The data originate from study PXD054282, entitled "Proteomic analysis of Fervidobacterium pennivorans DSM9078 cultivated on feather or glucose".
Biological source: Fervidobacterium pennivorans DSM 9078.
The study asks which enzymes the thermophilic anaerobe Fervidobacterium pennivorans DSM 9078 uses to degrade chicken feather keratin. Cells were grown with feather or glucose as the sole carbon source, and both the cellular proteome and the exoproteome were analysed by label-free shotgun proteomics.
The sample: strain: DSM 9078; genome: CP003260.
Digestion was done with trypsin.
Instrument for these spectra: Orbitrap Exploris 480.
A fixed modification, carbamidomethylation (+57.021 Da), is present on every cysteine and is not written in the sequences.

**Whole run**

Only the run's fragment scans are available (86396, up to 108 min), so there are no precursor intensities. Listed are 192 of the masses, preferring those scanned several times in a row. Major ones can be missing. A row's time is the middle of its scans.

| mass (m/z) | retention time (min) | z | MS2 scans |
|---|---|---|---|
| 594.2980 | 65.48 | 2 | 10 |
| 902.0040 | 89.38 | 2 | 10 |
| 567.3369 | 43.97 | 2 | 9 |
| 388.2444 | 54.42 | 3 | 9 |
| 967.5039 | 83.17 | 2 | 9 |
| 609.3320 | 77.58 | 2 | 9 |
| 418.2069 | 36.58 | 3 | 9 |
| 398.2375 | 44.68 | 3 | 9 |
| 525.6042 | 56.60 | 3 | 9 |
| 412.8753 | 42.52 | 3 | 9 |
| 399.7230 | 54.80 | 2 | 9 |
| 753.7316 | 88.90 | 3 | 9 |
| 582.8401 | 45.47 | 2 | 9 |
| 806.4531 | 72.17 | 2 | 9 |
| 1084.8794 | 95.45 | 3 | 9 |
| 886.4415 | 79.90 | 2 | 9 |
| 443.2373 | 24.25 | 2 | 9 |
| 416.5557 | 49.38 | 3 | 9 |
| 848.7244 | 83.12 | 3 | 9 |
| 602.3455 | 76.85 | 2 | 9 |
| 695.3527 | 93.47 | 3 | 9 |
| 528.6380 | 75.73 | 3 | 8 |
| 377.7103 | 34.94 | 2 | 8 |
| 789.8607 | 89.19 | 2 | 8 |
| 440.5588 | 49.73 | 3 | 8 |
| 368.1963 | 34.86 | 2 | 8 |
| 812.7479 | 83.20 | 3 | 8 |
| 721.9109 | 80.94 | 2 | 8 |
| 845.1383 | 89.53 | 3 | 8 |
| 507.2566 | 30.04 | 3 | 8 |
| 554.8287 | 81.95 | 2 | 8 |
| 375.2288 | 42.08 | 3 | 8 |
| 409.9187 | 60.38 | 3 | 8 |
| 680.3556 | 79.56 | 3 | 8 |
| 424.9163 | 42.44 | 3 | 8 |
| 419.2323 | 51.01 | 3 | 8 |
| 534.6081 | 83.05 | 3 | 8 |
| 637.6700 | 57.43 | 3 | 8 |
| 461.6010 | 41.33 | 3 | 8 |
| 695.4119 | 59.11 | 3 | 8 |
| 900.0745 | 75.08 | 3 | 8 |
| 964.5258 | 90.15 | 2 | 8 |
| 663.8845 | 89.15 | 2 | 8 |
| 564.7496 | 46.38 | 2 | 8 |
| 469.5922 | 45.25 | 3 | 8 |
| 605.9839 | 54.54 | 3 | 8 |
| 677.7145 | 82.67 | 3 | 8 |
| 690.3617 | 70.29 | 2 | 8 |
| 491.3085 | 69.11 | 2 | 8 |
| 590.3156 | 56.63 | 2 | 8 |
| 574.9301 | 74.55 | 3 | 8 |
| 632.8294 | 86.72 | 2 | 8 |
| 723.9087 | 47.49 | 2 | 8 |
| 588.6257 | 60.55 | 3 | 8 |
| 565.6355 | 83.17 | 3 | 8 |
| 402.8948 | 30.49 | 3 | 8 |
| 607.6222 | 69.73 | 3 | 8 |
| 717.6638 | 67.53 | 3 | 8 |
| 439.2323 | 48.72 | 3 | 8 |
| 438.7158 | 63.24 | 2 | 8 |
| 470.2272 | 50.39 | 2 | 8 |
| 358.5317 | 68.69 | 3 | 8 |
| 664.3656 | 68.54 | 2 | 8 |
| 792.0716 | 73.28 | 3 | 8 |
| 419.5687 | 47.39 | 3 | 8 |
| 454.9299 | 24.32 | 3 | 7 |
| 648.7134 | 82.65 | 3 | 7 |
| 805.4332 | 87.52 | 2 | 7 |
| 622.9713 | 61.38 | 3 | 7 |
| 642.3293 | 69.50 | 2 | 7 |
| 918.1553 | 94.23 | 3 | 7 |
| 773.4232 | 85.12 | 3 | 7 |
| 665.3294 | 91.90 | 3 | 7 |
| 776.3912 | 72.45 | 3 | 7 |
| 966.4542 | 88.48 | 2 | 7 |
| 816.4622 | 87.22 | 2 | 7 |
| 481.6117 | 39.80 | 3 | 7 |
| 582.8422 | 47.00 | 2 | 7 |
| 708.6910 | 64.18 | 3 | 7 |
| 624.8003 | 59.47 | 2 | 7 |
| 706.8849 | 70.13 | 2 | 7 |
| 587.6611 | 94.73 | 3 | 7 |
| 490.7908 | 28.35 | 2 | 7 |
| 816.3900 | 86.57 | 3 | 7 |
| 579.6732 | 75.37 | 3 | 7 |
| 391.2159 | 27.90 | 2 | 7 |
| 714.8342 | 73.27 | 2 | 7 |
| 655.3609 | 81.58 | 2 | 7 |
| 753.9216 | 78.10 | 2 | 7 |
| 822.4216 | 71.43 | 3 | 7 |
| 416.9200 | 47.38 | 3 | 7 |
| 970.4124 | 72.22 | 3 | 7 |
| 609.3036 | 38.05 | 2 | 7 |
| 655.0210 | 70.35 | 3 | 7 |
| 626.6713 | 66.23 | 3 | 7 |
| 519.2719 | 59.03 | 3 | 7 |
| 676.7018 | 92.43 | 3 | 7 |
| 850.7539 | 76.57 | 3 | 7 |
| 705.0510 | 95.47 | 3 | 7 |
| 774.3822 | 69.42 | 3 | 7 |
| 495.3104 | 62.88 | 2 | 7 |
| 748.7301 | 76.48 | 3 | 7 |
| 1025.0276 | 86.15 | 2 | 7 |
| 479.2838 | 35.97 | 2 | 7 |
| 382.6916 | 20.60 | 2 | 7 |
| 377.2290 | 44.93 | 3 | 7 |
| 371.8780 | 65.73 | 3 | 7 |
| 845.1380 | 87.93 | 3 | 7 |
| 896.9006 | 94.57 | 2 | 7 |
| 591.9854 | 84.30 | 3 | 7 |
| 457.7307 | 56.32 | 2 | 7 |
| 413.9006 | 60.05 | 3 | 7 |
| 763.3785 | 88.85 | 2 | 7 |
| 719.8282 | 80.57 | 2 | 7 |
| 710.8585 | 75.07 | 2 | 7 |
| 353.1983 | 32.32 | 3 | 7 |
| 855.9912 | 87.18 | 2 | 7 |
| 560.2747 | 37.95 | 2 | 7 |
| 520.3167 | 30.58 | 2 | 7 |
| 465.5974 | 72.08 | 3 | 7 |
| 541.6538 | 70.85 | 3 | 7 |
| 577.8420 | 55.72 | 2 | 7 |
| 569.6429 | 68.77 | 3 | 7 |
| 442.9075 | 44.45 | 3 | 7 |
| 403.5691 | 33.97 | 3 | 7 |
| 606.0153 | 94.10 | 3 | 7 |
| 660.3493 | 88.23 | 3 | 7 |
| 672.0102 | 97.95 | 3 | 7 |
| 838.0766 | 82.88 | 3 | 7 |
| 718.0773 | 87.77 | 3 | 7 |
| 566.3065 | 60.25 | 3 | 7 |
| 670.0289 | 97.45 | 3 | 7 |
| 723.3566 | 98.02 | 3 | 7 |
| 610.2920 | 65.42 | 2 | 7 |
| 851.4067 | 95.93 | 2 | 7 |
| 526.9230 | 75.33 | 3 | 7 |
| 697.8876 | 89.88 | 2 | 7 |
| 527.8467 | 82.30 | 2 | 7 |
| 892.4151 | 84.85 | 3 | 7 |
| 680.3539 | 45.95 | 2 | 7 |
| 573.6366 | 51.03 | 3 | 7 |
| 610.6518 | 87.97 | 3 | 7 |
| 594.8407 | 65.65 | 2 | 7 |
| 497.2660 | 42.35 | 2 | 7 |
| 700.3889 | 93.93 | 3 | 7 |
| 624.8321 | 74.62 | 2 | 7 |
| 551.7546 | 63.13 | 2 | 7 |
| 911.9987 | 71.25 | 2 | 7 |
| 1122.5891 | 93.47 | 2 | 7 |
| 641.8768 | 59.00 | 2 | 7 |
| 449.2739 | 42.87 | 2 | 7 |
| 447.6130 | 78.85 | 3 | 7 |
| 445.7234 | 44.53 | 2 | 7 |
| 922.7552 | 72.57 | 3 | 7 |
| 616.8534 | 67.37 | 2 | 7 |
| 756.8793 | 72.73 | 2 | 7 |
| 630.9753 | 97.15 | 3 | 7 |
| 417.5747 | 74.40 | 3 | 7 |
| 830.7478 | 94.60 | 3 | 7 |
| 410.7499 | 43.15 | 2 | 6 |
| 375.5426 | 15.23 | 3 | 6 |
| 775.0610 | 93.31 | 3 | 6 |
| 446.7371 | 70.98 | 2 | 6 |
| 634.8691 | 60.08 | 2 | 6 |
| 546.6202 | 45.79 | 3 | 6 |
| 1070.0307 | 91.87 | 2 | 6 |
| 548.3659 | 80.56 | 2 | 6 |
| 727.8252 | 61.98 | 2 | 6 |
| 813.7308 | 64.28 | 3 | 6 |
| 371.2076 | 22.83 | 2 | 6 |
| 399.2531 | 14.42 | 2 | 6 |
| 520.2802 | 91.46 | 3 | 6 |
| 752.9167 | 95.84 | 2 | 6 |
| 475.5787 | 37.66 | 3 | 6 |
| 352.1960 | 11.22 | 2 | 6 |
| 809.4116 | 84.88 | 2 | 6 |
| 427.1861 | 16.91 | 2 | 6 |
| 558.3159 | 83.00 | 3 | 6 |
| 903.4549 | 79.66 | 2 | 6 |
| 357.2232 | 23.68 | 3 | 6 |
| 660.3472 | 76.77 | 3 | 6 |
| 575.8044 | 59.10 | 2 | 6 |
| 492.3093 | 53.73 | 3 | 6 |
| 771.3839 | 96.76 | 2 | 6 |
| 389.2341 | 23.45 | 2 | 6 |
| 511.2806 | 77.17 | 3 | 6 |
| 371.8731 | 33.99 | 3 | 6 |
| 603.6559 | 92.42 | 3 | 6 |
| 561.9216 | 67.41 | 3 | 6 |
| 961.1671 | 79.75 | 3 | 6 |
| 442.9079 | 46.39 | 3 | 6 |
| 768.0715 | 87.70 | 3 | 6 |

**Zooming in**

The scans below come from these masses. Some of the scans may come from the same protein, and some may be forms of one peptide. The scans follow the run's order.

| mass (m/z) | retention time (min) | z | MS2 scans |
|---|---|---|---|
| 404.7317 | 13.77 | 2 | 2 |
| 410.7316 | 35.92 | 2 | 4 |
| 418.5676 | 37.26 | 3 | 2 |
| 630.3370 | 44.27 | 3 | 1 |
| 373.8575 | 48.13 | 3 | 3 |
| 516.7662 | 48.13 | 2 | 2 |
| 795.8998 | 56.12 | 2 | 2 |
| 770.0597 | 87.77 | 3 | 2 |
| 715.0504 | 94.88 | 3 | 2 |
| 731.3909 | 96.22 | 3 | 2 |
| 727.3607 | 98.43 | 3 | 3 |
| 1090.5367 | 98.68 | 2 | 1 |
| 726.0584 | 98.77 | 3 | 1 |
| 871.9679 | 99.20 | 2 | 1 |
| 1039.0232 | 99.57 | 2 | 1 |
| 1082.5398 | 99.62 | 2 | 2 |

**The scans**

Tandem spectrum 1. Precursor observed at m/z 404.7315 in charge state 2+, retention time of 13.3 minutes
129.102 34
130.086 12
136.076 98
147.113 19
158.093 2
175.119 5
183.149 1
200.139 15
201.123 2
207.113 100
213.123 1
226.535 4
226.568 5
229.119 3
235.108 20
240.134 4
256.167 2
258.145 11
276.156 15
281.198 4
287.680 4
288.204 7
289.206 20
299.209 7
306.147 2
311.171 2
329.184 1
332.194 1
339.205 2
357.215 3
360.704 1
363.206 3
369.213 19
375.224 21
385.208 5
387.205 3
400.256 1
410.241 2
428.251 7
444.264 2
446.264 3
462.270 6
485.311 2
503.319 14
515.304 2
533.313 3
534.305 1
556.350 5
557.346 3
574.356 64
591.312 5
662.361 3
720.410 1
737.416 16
Top hit: AYAKVEK
P(correct): 0.99
Identified fragments: y1-H2O 129.10, y1-NH3 130.09, immonium Y 136.08, y1 147.11, int. AK 200.14, int. VE-CO 201.12, a2 207.11, int. VE 229.12, b2 235.11, y2-H2O 258.15, y2 276.16, y5++ 287.68, int. AKV 299.21, b3 306.15, y3-H2O 357.22, y6-NH3++ 360.70, int. YAK 363.21, y6++ 369.21, y3 375.22, int. AKVE 428.25, int. YAKV 462.27, y4-H2O 485.31, y4 503.32, b5-H2O 515.30, b5 533.31, y5-H2O 556.35, y5 574.36, y6 737.42

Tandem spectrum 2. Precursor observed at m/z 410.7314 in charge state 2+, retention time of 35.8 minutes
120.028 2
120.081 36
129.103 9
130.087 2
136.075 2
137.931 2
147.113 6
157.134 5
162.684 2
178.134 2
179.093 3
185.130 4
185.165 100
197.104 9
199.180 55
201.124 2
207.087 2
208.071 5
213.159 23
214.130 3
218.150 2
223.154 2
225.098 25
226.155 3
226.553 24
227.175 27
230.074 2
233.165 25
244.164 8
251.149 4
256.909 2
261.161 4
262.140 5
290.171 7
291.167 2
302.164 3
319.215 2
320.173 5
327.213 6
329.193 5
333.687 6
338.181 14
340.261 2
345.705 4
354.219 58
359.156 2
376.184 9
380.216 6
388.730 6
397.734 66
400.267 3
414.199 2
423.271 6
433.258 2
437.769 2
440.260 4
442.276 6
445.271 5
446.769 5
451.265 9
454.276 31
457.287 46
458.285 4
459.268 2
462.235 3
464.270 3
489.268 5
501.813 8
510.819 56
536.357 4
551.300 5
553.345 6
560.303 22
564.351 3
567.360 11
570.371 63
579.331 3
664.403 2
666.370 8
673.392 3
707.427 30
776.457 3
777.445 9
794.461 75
Top hit: FIAINDK
P(correct): 0.90
Identified fragments: immonium F 120.08, y1-H2O 129.10, y1-NH3 130.09, y1 147.11, a2 233.17, b2 261.16, y2 262.14, y3-NH3 359.16, y3 376.18, y4 489.27, y5 560.30, y6 673.39

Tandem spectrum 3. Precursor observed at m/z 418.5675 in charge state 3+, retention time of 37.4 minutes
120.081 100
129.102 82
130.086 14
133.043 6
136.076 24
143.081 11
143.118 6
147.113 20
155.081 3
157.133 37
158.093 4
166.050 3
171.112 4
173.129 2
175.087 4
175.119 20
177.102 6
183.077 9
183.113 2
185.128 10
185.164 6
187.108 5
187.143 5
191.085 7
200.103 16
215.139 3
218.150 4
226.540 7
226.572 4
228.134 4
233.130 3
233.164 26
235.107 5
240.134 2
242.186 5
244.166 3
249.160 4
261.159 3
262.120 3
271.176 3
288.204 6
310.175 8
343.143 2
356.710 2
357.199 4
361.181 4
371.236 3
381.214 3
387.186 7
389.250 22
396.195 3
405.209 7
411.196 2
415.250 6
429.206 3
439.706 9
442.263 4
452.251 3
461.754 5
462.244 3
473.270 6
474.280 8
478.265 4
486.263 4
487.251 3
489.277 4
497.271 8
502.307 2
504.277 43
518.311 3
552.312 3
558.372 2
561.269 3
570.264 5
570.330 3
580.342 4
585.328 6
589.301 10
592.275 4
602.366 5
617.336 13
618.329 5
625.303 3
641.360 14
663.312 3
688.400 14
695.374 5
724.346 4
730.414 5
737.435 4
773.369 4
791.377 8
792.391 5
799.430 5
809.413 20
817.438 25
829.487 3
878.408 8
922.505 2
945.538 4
Compared with scan 2, this peptide measures about 433.23 Da heavier. The peaks in common include that scan's b2 and y1. Shifted by that mass: scan 2's y2 to 695.37 (y6 here), y3 to 809.41 (y7 here), y4 to 922.51 (y8 here).
Top hit: FIAINDKAYAK
P(correct): 0.99
Identified fragments: immonium F 120.08, y1-H2O 129.10, y1-NH3 130.09, immonium Y 136.08, y1 147.11, y2 218.15, a2 233.16, b2 261.16, y3 381.21, y7++ 405.21, int. NDKA 429.21, y4 452.25, y8++ 461.75, y9++ 497.27, y5 580.34, y6 695.37, y7-NH3 792.39, y7 809.41, y8 922.51

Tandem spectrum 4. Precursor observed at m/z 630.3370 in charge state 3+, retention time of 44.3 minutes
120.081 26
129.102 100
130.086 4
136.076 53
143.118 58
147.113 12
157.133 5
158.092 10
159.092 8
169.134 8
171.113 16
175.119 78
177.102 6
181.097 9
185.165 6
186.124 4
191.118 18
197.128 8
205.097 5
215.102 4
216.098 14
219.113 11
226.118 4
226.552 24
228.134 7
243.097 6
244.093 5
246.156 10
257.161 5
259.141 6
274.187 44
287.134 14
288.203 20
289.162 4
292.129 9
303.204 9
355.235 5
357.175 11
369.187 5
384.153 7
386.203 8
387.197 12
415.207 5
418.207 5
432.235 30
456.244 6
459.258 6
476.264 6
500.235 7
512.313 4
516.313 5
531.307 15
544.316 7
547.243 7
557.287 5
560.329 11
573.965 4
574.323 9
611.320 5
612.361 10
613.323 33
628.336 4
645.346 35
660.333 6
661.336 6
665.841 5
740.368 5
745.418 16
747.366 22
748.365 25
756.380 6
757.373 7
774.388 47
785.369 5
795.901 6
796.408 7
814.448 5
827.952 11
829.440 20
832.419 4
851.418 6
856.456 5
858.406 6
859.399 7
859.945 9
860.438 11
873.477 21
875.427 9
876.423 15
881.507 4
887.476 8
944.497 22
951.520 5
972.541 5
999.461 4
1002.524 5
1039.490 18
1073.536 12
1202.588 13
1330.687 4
Top hit: AVKM(ox)LKEEGIENVWAR
P(correct): 0.99
Identified fragments: a2 143.12, y1-NH3 158.09, immonium W 159.09, b2 171.11, y1 175.12, y2 246.16, int. IEN 357.18, y3-NH3 415.21, y3 432.24, int. IENV 456.24, y4 531.31, y5 645.35, y11++ 665.84, y6-H2O 756.38, y6 774.39, y13++ 795.90, y13++ 13C 796.41, y14-CH4SO++ 827.95, y14++ 859.95, b8-CH4SO 881.51, y7 887.48, y8 944.50, b9 1002.52, y9 1073.54, y10 1202.59, y11 1330.69
Looks chimeric with: AFYQSIEENR [z=2] - b2 219.11, y2 289.16, y3 418.21, y4 547.24, y5 660.33, y6 747.37, y7 875.43

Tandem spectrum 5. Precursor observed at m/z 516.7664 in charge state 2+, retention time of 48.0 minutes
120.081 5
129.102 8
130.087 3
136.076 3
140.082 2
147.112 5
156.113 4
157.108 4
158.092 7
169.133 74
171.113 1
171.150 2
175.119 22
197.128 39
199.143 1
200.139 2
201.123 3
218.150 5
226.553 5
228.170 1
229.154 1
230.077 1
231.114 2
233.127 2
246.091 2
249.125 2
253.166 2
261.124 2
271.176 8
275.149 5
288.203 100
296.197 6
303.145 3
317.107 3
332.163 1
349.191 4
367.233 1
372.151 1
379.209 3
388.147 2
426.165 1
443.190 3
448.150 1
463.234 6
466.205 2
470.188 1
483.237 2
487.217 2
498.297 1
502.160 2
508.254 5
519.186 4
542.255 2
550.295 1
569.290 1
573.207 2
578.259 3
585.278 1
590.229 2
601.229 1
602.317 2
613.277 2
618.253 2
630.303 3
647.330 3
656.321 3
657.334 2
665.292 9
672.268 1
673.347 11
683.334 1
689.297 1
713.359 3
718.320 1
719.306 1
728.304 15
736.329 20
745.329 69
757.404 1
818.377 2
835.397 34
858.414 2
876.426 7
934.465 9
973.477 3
Top hit: RYYFDLR
P(correct): 0.99
Identified fragments: immonium F 120.08, immonium Y 136.08, y1-H2O 157.11, y1-NH3 158.09, y1 175.12, y2-NH3 271.18, y2 288.20, b2-NH3 303.15, int. YFD 426.17, b3-NH3 466.21, b3 483.24, precursor-NH3++ 508.25, y4 550.30, b4-NH3 613.28, b4 630.30, y5 713.36, b5-NH3 728.30, b5 745.33, b6 858.41, y6 876.43

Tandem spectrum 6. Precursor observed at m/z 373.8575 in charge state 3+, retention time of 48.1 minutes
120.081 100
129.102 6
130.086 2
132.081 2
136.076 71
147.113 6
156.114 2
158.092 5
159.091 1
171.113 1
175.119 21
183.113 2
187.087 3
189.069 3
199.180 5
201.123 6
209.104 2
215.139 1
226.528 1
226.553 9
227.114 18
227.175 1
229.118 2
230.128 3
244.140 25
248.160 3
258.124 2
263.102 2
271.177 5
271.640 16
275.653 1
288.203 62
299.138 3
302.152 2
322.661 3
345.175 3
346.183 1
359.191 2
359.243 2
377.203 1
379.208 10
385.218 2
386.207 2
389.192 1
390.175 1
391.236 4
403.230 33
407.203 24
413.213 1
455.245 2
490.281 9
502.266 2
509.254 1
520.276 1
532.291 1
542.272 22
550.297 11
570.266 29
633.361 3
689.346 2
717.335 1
Relative to scan 5, this peptide measures about 87.03 Da heavier. The peaks in common include scan 5's y1, y2 and y4. Moved by the same mass: that scan's b3 to 570.27 (b4 here), b4 to 717.34 (b5 here).
Top hit: SRYYFDLR
P(correct): 0.99
Identified fragments: immonium F 120.08, immonium Y 136.08, y1-NH3 158.09, y1 175.12, int. DL-CO 201.12, b2-NH3 227.11, int. DL 229.12, b2 244.14, int. FD 263.10, y2-NH3 271.18, y4++ 275.65, y2 288.20, a3 379.21, y3-H2O 385.22, y3-NH3 386.21, b3-H2O 389.19, b3-NH3 390.18, y3 403.23, b3 407.20, y4-H2O 532.29, a4 542.27, y4 550.30, b4 570.27, b5 717.34

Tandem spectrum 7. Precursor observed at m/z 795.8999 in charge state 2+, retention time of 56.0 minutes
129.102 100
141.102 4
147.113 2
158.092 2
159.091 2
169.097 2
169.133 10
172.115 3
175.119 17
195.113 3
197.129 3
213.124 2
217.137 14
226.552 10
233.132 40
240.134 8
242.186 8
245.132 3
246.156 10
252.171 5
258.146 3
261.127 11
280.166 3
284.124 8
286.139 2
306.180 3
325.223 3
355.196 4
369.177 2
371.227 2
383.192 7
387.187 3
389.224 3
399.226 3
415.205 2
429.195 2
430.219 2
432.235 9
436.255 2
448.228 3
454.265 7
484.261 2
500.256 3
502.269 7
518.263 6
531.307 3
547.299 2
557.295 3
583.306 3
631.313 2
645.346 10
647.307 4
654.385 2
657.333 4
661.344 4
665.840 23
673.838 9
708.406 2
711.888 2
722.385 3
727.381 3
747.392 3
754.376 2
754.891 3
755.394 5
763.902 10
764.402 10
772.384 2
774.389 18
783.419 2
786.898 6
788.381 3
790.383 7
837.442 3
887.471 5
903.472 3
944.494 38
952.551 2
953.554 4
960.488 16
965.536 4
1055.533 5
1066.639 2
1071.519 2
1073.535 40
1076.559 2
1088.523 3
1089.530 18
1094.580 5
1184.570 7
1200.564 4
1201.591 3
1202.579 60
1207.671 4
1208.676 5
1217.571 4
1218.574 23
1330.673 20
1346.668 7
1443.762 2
Relative to scan 4, the neutral mass is about 298.20 Da lighter. Shared peaks include that scan's y5, y6, y7, y8, y9, y10, y11 and y11++.
Top hit: M(ox)LKEEGIENVWAR
P(correct): 0.99
Identified fragments: y1-NH3 158.09, immonium W 159.09, y1 175.12, b2-CH4SO 197.13, a2 233.13, int. KE-H2O 240.13, int. LK 242.19, y2 246.16, int. KE 258.15, b2 261.13, b3-CH4SO 325.22, int. KEE-H2O 369.18, int. LKE 371.23, int. KEE 387.19, b3 389.22, y3-NH3 415.21, int. EEGI 429.20, y3 432.24, b4-CH4SO 454.27, b4-H2O 500.26, b4 518.26, y4 531.31, b5-CH4SO 583.31, y5 645.35, b5 647.31, y11-NH3++ 657.33, y11++ 665.84, y12++ 722.39, precursor-CH4SO++ 763.90, precursor-CH4SO++ 13C 764.40, y6 774.39, precursor-H2O++ 786.90, y7 887.47, y8 944.49, y9-H2O 1055.53, y9 1073.54, y10-H2O 1184.57, y10 1202.58, y11 1330.67, y12 1443.76

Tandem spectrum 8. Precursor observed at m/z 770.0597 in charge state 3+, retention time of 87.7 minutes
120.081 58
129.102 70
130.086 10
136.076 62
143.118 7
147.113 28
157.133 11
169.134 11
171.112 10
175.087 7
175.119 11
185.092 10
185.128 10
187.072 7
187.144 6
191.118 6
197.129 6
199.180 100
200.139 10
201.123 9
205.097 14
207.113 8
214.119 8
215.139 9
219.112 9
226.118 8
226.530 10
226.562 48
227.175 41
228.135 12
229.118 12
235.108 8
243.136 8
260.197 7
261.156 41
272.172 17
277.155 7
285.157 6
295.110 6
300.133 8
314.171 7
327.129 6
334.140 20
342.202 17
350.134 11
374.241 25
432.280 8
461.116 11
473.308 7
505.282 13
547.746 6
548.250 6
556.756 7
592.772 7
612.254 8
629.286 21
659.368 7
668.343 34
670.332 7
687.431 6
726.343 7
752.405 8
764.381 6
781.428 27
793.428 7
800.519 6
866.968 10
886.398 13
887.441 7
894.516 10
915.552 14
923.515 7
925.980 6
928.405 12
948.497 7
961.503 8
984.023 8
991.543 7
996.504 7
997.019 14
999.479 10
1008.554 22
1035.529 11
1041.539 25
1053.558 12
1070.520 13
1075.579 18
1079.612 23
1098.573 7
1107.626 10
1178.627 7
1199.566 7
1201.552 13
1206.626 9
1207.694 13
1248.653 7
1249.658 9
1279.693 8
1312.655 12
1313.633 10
Top hit: KSSPDNPW(ox)TTAVNLIYMLNK
P(correct): 0.75
Alternative assignments: other 0.25
Identified fragments: y1-H2O 129.10, y1-NH3 130.09, immonium Y 136.08, y1 147.11, y2 261.16, b3-H2O 285.16, int. PDN 327.13, y3 374.24, y4 505.28, b10-H2O++ 556.76, b11-NH3++ 592.77, b6-NH3 612.25, b6 629.29, y5 668.34, b7 726.34, b14++ 764.38, y6 781.43, y7 894.52, b8 928.41, y8-NH3 991.54, y8 1008.55, y9 1107.63, b11 1201.55, y11 1279.69

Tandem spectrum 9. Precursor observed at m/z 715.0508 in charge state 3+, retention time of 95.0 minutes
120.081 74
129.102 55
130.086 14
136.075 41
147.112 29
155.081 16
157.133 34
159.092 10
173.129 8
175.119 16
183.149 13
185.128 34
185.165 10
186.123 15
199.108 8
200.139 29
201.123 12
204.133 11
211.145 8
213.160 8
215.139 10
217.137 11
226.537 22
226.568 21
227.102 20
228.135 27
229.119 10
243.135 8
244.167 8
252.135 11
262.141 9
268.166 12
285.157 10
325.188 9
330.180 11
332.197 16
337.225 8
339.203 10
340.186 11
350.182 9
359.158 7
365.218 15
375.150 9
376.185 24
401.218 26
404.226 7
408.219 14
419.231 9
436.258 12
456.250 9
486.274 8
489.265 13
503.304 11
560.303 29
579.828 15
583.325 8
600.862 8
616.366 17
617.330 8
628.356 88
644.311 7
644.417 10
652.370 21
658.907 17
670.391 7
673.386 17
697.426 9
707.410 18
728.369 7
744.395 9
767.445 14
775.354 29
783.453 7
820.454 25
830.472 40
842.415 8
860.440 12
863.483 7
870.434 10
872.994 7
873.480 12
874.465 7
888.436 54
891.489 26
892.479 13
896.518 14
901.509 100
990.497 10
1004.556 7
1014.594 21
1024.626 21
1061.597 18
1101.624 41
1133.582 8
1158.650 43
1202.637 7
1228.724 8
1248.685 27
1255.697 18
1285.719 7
Compared with scan 2, this peptide measures about 1322.68 Da heavier. Recurring here: that scan's y1, y2, y3, y4, y5 and y6.
Top hit: GSQKGWMLPPGLAFIAINDK
P(correct): 0.99
Identified fragments: immonium F 120.08, y1-H2O 129.10, y1-NH3 130.09, y1 147.11, immonium W 159.09, int. PPG 252.14, y2 262.14, int. PGL 268.17, int. LAF 332.20, int. PGLA 339.20, y3-NH3 359.16, int. LPPG 365.22, int. GWM 375.15, y3 376.19, int. PPGLA 436.26, y4 489.27, y5 560.30, y11++ 579.83, int. PPGLAF 583.33, y12++ 628.36, b6 644.31, y6 673.39, b7 775.35, y7 820.45, a8 860.44, b8-H2O 870.43, y8-H2O 873.48, y8-NH3 874.47, b8 888.44, y8 891.49, b19-NH3++ 990.50, y10 1061.60, y11 1158.65, y12 1255.70

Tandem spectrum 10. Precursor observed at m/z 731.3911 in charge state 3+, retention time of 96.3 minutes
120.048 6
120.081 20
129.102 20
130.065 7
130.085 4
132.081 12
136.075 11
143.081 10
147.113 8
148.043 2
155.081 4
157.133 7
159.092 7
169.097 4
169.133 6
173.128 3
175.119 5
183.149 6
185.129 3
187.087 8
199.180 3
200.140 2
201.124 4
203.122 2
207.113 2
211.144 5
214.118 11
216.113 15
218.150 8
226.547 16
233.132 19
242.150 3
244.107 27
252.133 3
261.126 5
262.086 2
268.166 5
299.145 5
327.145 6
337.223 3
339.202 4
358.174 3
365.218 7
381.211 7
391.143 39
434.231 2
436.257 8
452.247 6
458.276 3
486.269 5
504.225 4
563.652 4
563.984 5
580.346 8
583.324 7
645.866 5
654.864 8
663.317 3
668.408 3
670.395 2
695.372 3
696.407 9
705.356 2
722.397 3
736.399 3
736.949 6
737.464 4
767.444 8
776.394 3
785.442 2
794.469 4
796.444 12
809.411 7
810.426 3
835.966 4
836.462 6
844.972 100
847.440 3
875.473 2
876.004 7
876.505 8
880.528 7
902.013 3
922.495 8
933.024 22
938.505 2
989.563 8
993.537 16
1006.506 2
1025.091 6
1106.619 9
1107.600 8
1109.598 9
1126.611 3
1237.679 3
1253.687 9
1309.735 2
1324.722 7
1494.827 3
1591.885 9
Against scan 3, the neutral mass is about 938.47 Da heavier. Recurring here: scan 3's y1, y2, y3, y4, y5, y6, y7 and y8.
Top hit: GWM(ox)LPPGLAFIAINDKAYAK
P(correct): 0.99
Identified fragments: immonium F 120.08, y1-H2O 129.10, y1-NH3 130.09, immonium Y 136.08, y1 147.11, int. PG 155.08, int. LA-CO 157.13, immonium W 159.09, int. LP-CO 183.15, int. LA 185.13, y2-H2O 200.14, y2-NH3 201.12, int. LP 211.14, a2 216.11, y2 218.15, int. M(ox)L-CO 233.13, int. GLA 242.15, b2 244.11, int. PPG 252.13, int. M(ox)L 261.13, int. PGL 268.17, b3-CH4SO 327.15, int. PGLA 339.20, int. NDK 358.17, int. LPPG 365.22, y3 381.21, b3 391.14, int. PPGLA 436.26, y4 452.25, int. PGLAF 486.27, b4 504.23, y5 580.35, int. PPGLAF 583.32, y6 695.37, y15++ 796.44, y7 809.41, y16-H2O++ 835.97, y16-NH3++ 836.46, y16++ 844.97, b9-CH4SO 875.47, y8 922.50, y9 993.54, y10 1106.62, y11 1253.69, y12 1324.72, y14 1494.83, y15 1591.89

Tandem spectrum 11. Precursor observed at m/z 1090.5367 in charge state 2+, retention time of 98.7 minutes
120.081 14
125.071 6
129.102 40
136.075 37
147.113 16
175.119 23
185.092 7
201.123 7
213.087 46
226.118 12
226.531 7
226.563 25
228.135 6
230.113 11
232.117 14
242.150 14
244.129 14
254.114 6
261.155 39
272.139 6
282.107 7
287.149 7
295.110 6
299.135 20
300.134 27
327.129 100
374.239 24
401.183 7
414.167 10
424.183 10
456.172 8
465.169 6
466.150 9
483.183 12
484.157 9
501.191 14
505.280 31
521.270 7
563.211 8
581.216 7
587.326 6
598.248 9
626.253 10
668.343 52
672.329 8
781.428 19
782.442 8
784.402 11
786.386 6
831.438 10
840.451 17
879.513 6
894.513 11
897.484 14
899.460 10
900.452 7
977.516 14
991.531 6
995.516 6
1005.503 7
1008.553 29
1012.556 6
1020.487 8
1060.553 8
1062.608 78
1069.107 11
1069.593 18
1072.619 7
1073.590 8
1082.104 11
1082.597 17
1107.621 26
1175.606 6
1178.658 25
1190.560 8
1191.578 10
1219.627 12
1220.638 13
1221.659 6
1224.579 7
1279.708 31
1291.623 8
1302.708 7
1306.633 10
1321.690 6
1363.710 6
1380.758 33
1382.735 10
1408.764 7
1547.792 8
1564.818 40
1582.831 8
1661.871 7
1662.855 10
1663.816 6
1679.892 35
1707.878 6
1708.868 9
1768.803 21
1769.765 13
Top hit: SSPDNPW(ox)TTAVNLIYMLNK
P(correct): 0.99
Identified fragments: y1-H2O 129.10, immonium Y 136.08, y1 147.11, a3 244.13, b3-H2O 254.11, y2 261.16, int. PDN 327.13, y3 374.24, int. PW(ox)T 401.18, int. PDNP 424.18, b5-H2O 483.18, b5 501.19, y4 505.28, b6-NH3 581.22, b6 598.25, int. PDNPW(ox) 626.25, y5 668.34, y6 781.43, y14-H2O++ 831.44, y14++ 840.45, y7 894.51, y8-NH3 991.53, y8 1008.55, y9 1107.62, y10 1178.66, y11 1279.71, y12 1380.76, y13-H2O 1564.82, y13 1582.83, y14-H2O 1661.87, y14-NH3 1662.86, y14 1679.89

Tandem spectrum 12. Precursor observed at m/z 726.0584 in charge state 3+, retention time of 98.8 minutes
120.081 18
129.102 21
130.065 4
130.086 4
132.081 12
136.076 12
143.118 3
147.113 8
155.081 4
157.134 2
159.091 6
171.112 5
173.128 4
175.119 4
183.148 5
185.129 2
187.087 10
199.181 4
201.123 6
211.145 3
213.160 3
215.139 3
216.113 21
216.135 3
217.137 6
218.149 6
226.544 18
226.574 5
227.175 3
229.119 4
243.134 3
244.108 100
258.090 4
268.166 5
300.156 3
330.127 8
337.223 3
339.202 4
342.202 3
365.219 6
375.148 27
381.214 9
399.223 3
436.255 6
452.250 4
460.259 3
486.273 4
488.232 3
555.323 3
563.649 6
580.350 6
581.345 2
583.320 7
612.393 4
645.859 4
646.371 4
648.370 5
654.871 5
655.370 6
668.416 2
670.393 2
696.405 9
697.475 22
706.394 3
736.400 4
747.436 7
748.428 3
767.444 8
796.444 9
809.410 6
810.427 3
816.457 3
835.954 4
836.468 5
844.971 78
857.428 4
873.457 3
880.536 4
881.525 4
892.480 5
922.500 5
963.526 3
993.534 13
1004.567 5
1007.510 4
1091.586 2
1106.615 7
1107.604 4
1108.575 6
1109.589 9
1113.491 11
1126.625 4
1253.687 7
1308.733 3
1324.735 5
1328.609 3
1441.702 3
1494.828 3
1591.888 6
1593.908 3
Against scan 10, this peptide measures about 16.00 Da lighter. The peaks in common include that scan's y9, y10, y11, y12, y14, y15, y15++ and y16++. Moved by the same mass: scan 10's b3 to 375.15, b4 to 488.23.
Top hit: GWMLPPGLAFIAINDKAYAK
P(correct): 0.99
Identified fragments: immonium F 120.08, y1-H2O 129.10, y1-NH3 130.09, immonium Y 136.08, int. GL-CO 143.12, y1 147.11, int. PG 155.08, int. LA-CO 157.13, immonium W 159.09, int. GL 171.11, int. LP-CO 183.15, int. LA 185.13, y2-NH3 201.12, int. LP 211.15, a2 216.11, y2 218.15, b2 244.11, int. PGL 268.17, int. PGLA 339.20, int. LPPG 365.22, b3 375.15, y3 381.21, int. PPGLA 436.26, y4 452.25, int. PGLAF 486.27, b4 488.23, y5 580.35, int. PPGLAF 583.32, y15++ 796.44, y7 809.41, y16++ 844.97, y8 922.50, y9 993.53, y10 1106.62, y11 1253.69, y12 1324.74, y14 1494.83, y15 1591.89

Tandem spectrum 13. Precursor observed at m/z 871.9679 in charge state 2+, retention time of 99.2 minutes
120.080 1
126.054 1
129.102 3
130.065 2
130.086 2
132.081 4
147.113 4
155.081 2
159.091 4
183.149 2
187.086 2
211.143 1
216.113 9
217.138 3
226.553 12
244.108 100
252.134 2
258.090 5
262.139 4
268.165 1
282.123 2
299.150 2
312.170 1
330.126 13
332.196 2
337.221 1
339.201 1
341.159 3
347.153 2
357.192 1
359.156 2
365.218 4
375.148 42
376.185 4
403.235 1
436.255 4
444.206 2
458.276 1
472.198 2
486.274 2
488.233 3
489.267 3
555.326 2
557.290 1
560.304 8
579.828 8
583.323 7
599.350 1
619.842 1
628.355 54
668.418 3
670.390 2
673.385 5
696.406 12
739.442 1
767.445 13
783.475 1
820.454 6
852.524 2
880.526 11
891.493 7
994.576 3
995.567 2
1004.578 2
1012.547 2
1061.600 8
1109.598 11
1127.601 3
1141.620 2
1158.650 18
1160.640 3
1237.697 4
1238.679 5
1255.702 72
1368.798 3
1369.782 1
Compared with scan 9, the neutral mass is about 400.21 Da lighter. The peaks in common include that scan's y6, y7, y8, y10, y11, y11++, y12 and y12++. Moved by the same mass: that scan's b6 to 244.11 (b2 here), b7 to 375.15 (b3 here), b8 to 488.23 (b4 here).
Top hit: GWMLPPGLAFIAINDK
P(correct): 0.99
Identified fragments: immonium F 120.08, y1-H2O 129.10, y1-NH3 130.09, y1 147.11, int. PG 155.08, immonium W 159.09, int. LP-CO 183.15, int. LP 211.14, a2 216.11, b2 244.11, int. PPG 252.13, y2 262.14, int. PGL 268.17, int. LAF 332.20, int. PGLA 339.20, a3 347.15, y3-NH3 359.16, int. LPPG 365.22, b3 375.15, y3 376.19, int. AFIA 403.24, int. PPGLA 436.26, int. PGLAF 486.27, b4 488.23, y4 489.27, y5 560.30, y11++ 579.83, int. PPGLAF 583.32, int. PGLAFI 599.35, y12-NH3++ 619.84, y12++ 628.36, y6 673.39, y7 820.45, y8 891.49, y9 1004.58, y10 1061.60, y11-NH3 1141.62, y11 1158.65, y12-H2O 1237.70, y12-NH3 1238.68, y12 1255.70, y13 1368.80

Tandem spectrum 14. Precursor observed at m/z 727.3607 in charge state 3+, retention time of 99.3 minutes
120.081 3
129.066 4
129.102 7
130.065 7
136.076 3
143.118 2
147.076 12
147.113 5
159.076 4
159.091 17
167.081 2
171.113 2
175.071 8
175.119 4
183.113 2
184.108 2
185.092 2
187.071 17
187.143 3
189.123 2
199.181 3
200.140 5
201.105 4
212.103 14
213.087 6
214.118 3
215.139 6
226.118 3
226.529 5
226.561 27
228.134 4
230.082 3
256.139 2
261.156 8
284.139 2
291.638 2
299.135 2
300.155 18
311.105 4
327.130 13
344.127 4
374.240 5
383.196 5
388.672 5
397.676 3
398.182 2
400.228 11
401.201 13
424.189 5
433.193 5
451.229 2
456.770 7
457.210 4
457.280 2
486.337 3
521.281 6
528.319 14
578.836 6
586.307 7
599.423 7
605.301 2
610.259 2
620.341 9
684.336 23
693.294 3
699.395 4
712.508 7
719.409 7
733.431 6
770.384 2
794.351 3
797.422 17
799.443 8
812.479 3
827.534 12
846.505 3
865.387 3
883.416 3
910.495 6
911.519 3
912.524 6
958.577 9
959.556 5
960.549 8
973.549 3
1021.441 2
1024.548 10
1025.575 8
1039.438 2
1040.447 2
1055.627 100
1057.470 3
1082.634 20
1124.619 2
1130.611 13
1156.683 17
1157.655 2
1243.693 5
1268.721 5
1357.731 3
Same neutral mass as scan 11, at another charge. A modification may sit on another residue here, which would move the fragments between the two sites. Shared peaks include that scan's y1, y2 and y3.
Top hit: SSPDNPWTTAVNLIYM(ox)LNK
P(correct): 0.99
Identified fragments: y1-H2O 129.10, immonium Y 136.08, a2 147.08, y1 147.11, immonium W 159.09, b2 175.07, y2 261.16, y3 374.24, y4-CH4SO 457.28, y4 521.28, y5-CH4SO 620.34, y5 684.34, y6 797.42, y7-CH4SO 846.51, y8-CH4SO 960.55, y8 1024.55, b10-H2O 1039.44, b10-H2O 13C 1040.45, b10 1057.47

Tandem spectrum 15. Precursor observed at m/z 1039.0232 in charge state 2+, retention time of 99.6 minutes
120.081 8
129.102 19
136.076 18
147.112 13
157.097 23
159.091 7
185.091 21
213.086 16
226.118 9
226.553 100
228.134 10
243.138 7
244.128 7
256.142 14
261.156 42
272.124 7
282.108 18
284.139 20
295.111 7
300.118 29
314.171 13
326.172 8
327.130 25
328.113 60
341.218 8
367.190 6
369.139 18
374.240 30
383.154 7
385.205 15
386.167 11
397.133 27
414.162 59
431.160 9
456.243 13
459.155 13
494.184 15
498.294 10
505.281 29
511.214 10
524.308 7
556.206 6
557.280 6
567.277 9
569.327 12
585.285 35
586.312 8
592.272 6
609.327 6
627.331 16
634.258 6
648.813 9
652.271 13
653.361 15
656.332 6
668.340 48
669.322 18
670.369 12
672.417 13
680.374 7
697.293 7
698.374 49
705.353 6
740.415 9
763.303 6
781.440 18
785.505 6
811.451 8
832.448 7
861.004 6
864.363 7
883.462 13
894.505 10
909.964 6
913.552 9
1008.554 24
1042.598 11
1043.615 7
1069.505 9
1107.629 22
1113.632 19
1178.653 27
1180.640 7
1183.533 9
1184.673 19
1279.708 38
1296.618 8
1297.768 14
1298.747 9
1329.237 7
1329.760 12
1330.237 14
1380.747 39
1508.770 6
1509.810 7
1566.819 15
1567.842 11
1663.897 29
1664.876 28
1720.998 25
Against scan 11, the neutral mass is about 103.03 Da lighter. Recurring here: that scan's y5, y6, y7, y8, y9, y10, y11 and y12.
Top hit: SPDNPWTTAVNLIYMLNK
P(correct): 0.99
Identified fragments: y1-H2O 129.10, immonium Y 136.08, y1 147.11, a2 157.10, immonium W 159.09, b2 185.09, int. PD 213.09, int. NL 228.13, y2-NH3 244.13, int. PW-CO 256.14, y2 261.16, a3 272.12, b3-H2O 282.11, int. PW 284.14, int. YM 295.11, b3 300.12, int. PDN 327.13, int. NLI 341.22, y3 374.24, a4 386.17, b4-NH3 397.13, b4 414.16, b5-NH3 494.18, y4 505.28, b5 511.21, y5 668.34, b6 697.29, y6 781.44, y14++ 832.45, y7 894.51, y8 1008.55, b10 1069.51, y9 1107.63, y10 1178.65, b11 1183.53, y11 1279.71, b12 1296.62, y12 1380.75, y13 1566.82, y14 1663.90

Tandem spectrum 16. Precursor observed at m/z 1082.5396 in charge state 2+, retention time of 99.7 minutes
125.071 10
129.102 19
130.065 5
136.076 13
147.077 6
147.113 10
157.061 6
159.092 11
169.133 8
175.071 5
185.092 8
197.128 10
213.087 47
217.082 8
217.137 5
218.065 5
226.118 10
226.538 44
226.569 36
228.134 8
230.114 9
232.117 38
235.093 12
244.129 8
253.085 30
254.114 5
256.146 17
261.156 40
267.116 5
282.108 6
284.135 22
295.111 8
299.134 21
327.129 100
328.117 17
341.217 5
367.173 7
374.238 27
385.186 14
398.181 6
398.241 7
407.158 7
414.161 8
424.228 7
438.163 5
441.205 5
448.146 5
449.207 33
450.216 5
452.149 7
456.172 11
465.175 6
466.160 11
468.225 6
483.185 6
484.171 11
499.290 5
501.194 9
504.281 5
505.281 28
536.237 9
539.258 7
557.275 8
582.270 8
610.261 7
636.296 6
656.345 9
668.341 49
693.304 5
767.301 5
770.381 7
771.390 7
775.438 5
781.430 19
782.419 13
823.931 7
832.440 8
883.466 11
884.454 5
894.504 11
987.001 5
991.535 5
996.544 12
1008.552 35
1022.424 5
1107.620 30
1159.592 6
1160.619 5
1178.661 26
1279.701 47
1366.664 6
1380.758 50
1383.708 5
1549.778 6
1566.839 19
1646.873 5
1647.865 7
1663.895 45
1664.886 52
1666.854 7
Relative to scan 11, the neutral mass is about 15.99 Da lighter. The peaks in common include that scan's y5, y6, y7, y8, y9, y10, y11 and y12. Moved by the same mass, divided by the ion's charge: scan 11's y13 to 1566.84, y14 to 1663.90, y14++ to 832.44.
Top hit: SSPDNPWTTAVNLIYMLNK
P(correct): 0.99
Identified fragments: y1-H2O 129.10, immonium Y 136.08, a2 147.08, y1 147.11, b2-H2O 157.06, immonium W 159.09, b2 175.07, a3 244.13, b3-H2O 254.11, y2 261.16, int. PDN 327.13, int. NLI 341.22, y3 374.24, int. PWT 385.19, int. NPW 398.18, int. AVNL 398.24, int. SPDN 414.16, b5-H2O 483.19, b5-NH3 484.17, b5 501.19, int. NLIY 504.28, y4 505.28, int. PWTTA 557.28, int. PDNPW 610.26, y5 668.34, b7-NH3 767.30, y6 781.43, y14-NH3++ 823.93, y14++ 832.44, y7 894.50, y17-NH3++ 987.00, y8-NH3 991.54, y8 1008.55, y9 1107.62, y10 1178.66, y11 1279.70, y12 1380.76, y13 1566.84, y14-NH3 1646.87, y14-NH3 13C 1647.87, y14 1663.90, y14 13C 1664.89

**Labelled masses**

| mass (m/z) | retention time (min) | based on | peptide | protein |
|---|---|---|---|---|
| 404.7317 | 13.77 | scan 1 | AYAKVEK | Serine-pyruvate aminotransferase/archaeal aspartate aminotransferase (H9UAE0) |
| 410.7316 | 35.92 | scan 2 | FIAINDK | Serine-pyruvate aminotransferase/archaeal aspartate aminotransferase (H9UAE0) |
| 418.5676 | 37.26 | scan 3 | FIAINDKAYAK | Serine-pyruvate aminotransferase/archaeal aspartate aminotransferase (H9UAE0) |
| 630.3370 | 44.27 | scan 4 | AVKM(ox)LKEEGIENVWAR | Serine-pyruvate aminotransferase/archaeal aspartate aminotransferase (H9UAE0) |
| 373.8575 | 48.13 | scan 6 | SRYYFDLR | Serine-pyruvate aminotransferase/archaeal aspartate aminotransferase (H9UAE0) |
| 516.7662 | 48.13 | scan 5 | RYYFDLR | Serine-pyruvate aminotransferase/archaeal aspartate aminotransferase (H9UAE0) |
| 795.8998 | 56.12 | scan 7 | M(ox)LKEEGIENVWAR | Serine-pyruvate aminotransferase/archaeal aspartate aminotransferase (H9UAE0) |
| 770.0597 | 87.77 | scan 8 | KSSPDNPW(ox)TTAVNLIYMLNK (uncertain) | Serine-pyruvate aminotransferase/archaeal aspartate aminotransferase (H9UAE0), if the peptide is right |
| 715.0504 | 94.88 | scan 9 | GSQKGWMLPPGLAFIAINDK | Serine-pyruvate aminotransferase/archaeal aspartate aminotransferase (H9UAE0) |
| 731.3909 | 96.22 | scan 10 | GWM(ox)LPPGLAFIAINDKAYAK | Serine-pyruvate aminotransferase/archaeal aspartate aminotransferase (H9UAE0) |
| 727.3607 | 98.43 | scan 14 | SSPDNPWTTAVNLIYM(ox)LNK | Serine-pyruvate aminotransferase/archaeal aspartate aminotransferase (H9UAE0) |
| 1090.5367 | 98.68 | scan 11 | SSPDNPW(ox)TTAVNLIYMLNK | Serine-pyruvate aminotransferase/archaeal aspartate aminotransferase (H9UAE0) |
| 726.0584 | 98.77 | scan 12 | GWMLPPGLAFIAINDKAYAK | Serine-pyruvate aminotransferase/archaeal aspartate aminotransferase (H9UAE0) |
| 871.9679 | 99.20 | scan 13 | GWMLPPGLAFIAINDK | Serine-pyruvate aminotransferase/archaeal aspartate aminotransferase (H9UAE0) |
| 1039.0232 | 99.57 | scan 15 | SPDNPWTTAVNLIYMLNK | Serine-pyruvate aminotransferase/archaeal aspartate aminotransferase (H9UAE0) |
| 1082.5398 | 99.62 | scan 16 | SSPDNPWTTAVNLIYMLNK | Serine-pyruvate aminotransferase/archaeal aspartate aminotransferase (H9UAE0) |

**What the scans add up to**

- Scans 1, 2, 3, 4, 5, 6, 7, 9, 10, 11, 12, 13, 14, 15 and 16: 12 peptides of Serine-pyruvate aminotransferase/archaeal aspartate aminotransferase (Ferpe_0342, H9UAE0). These scans cover residues 188-214, 218-225 and 230-264 of its 380 residues. Scan 8 may belong here too.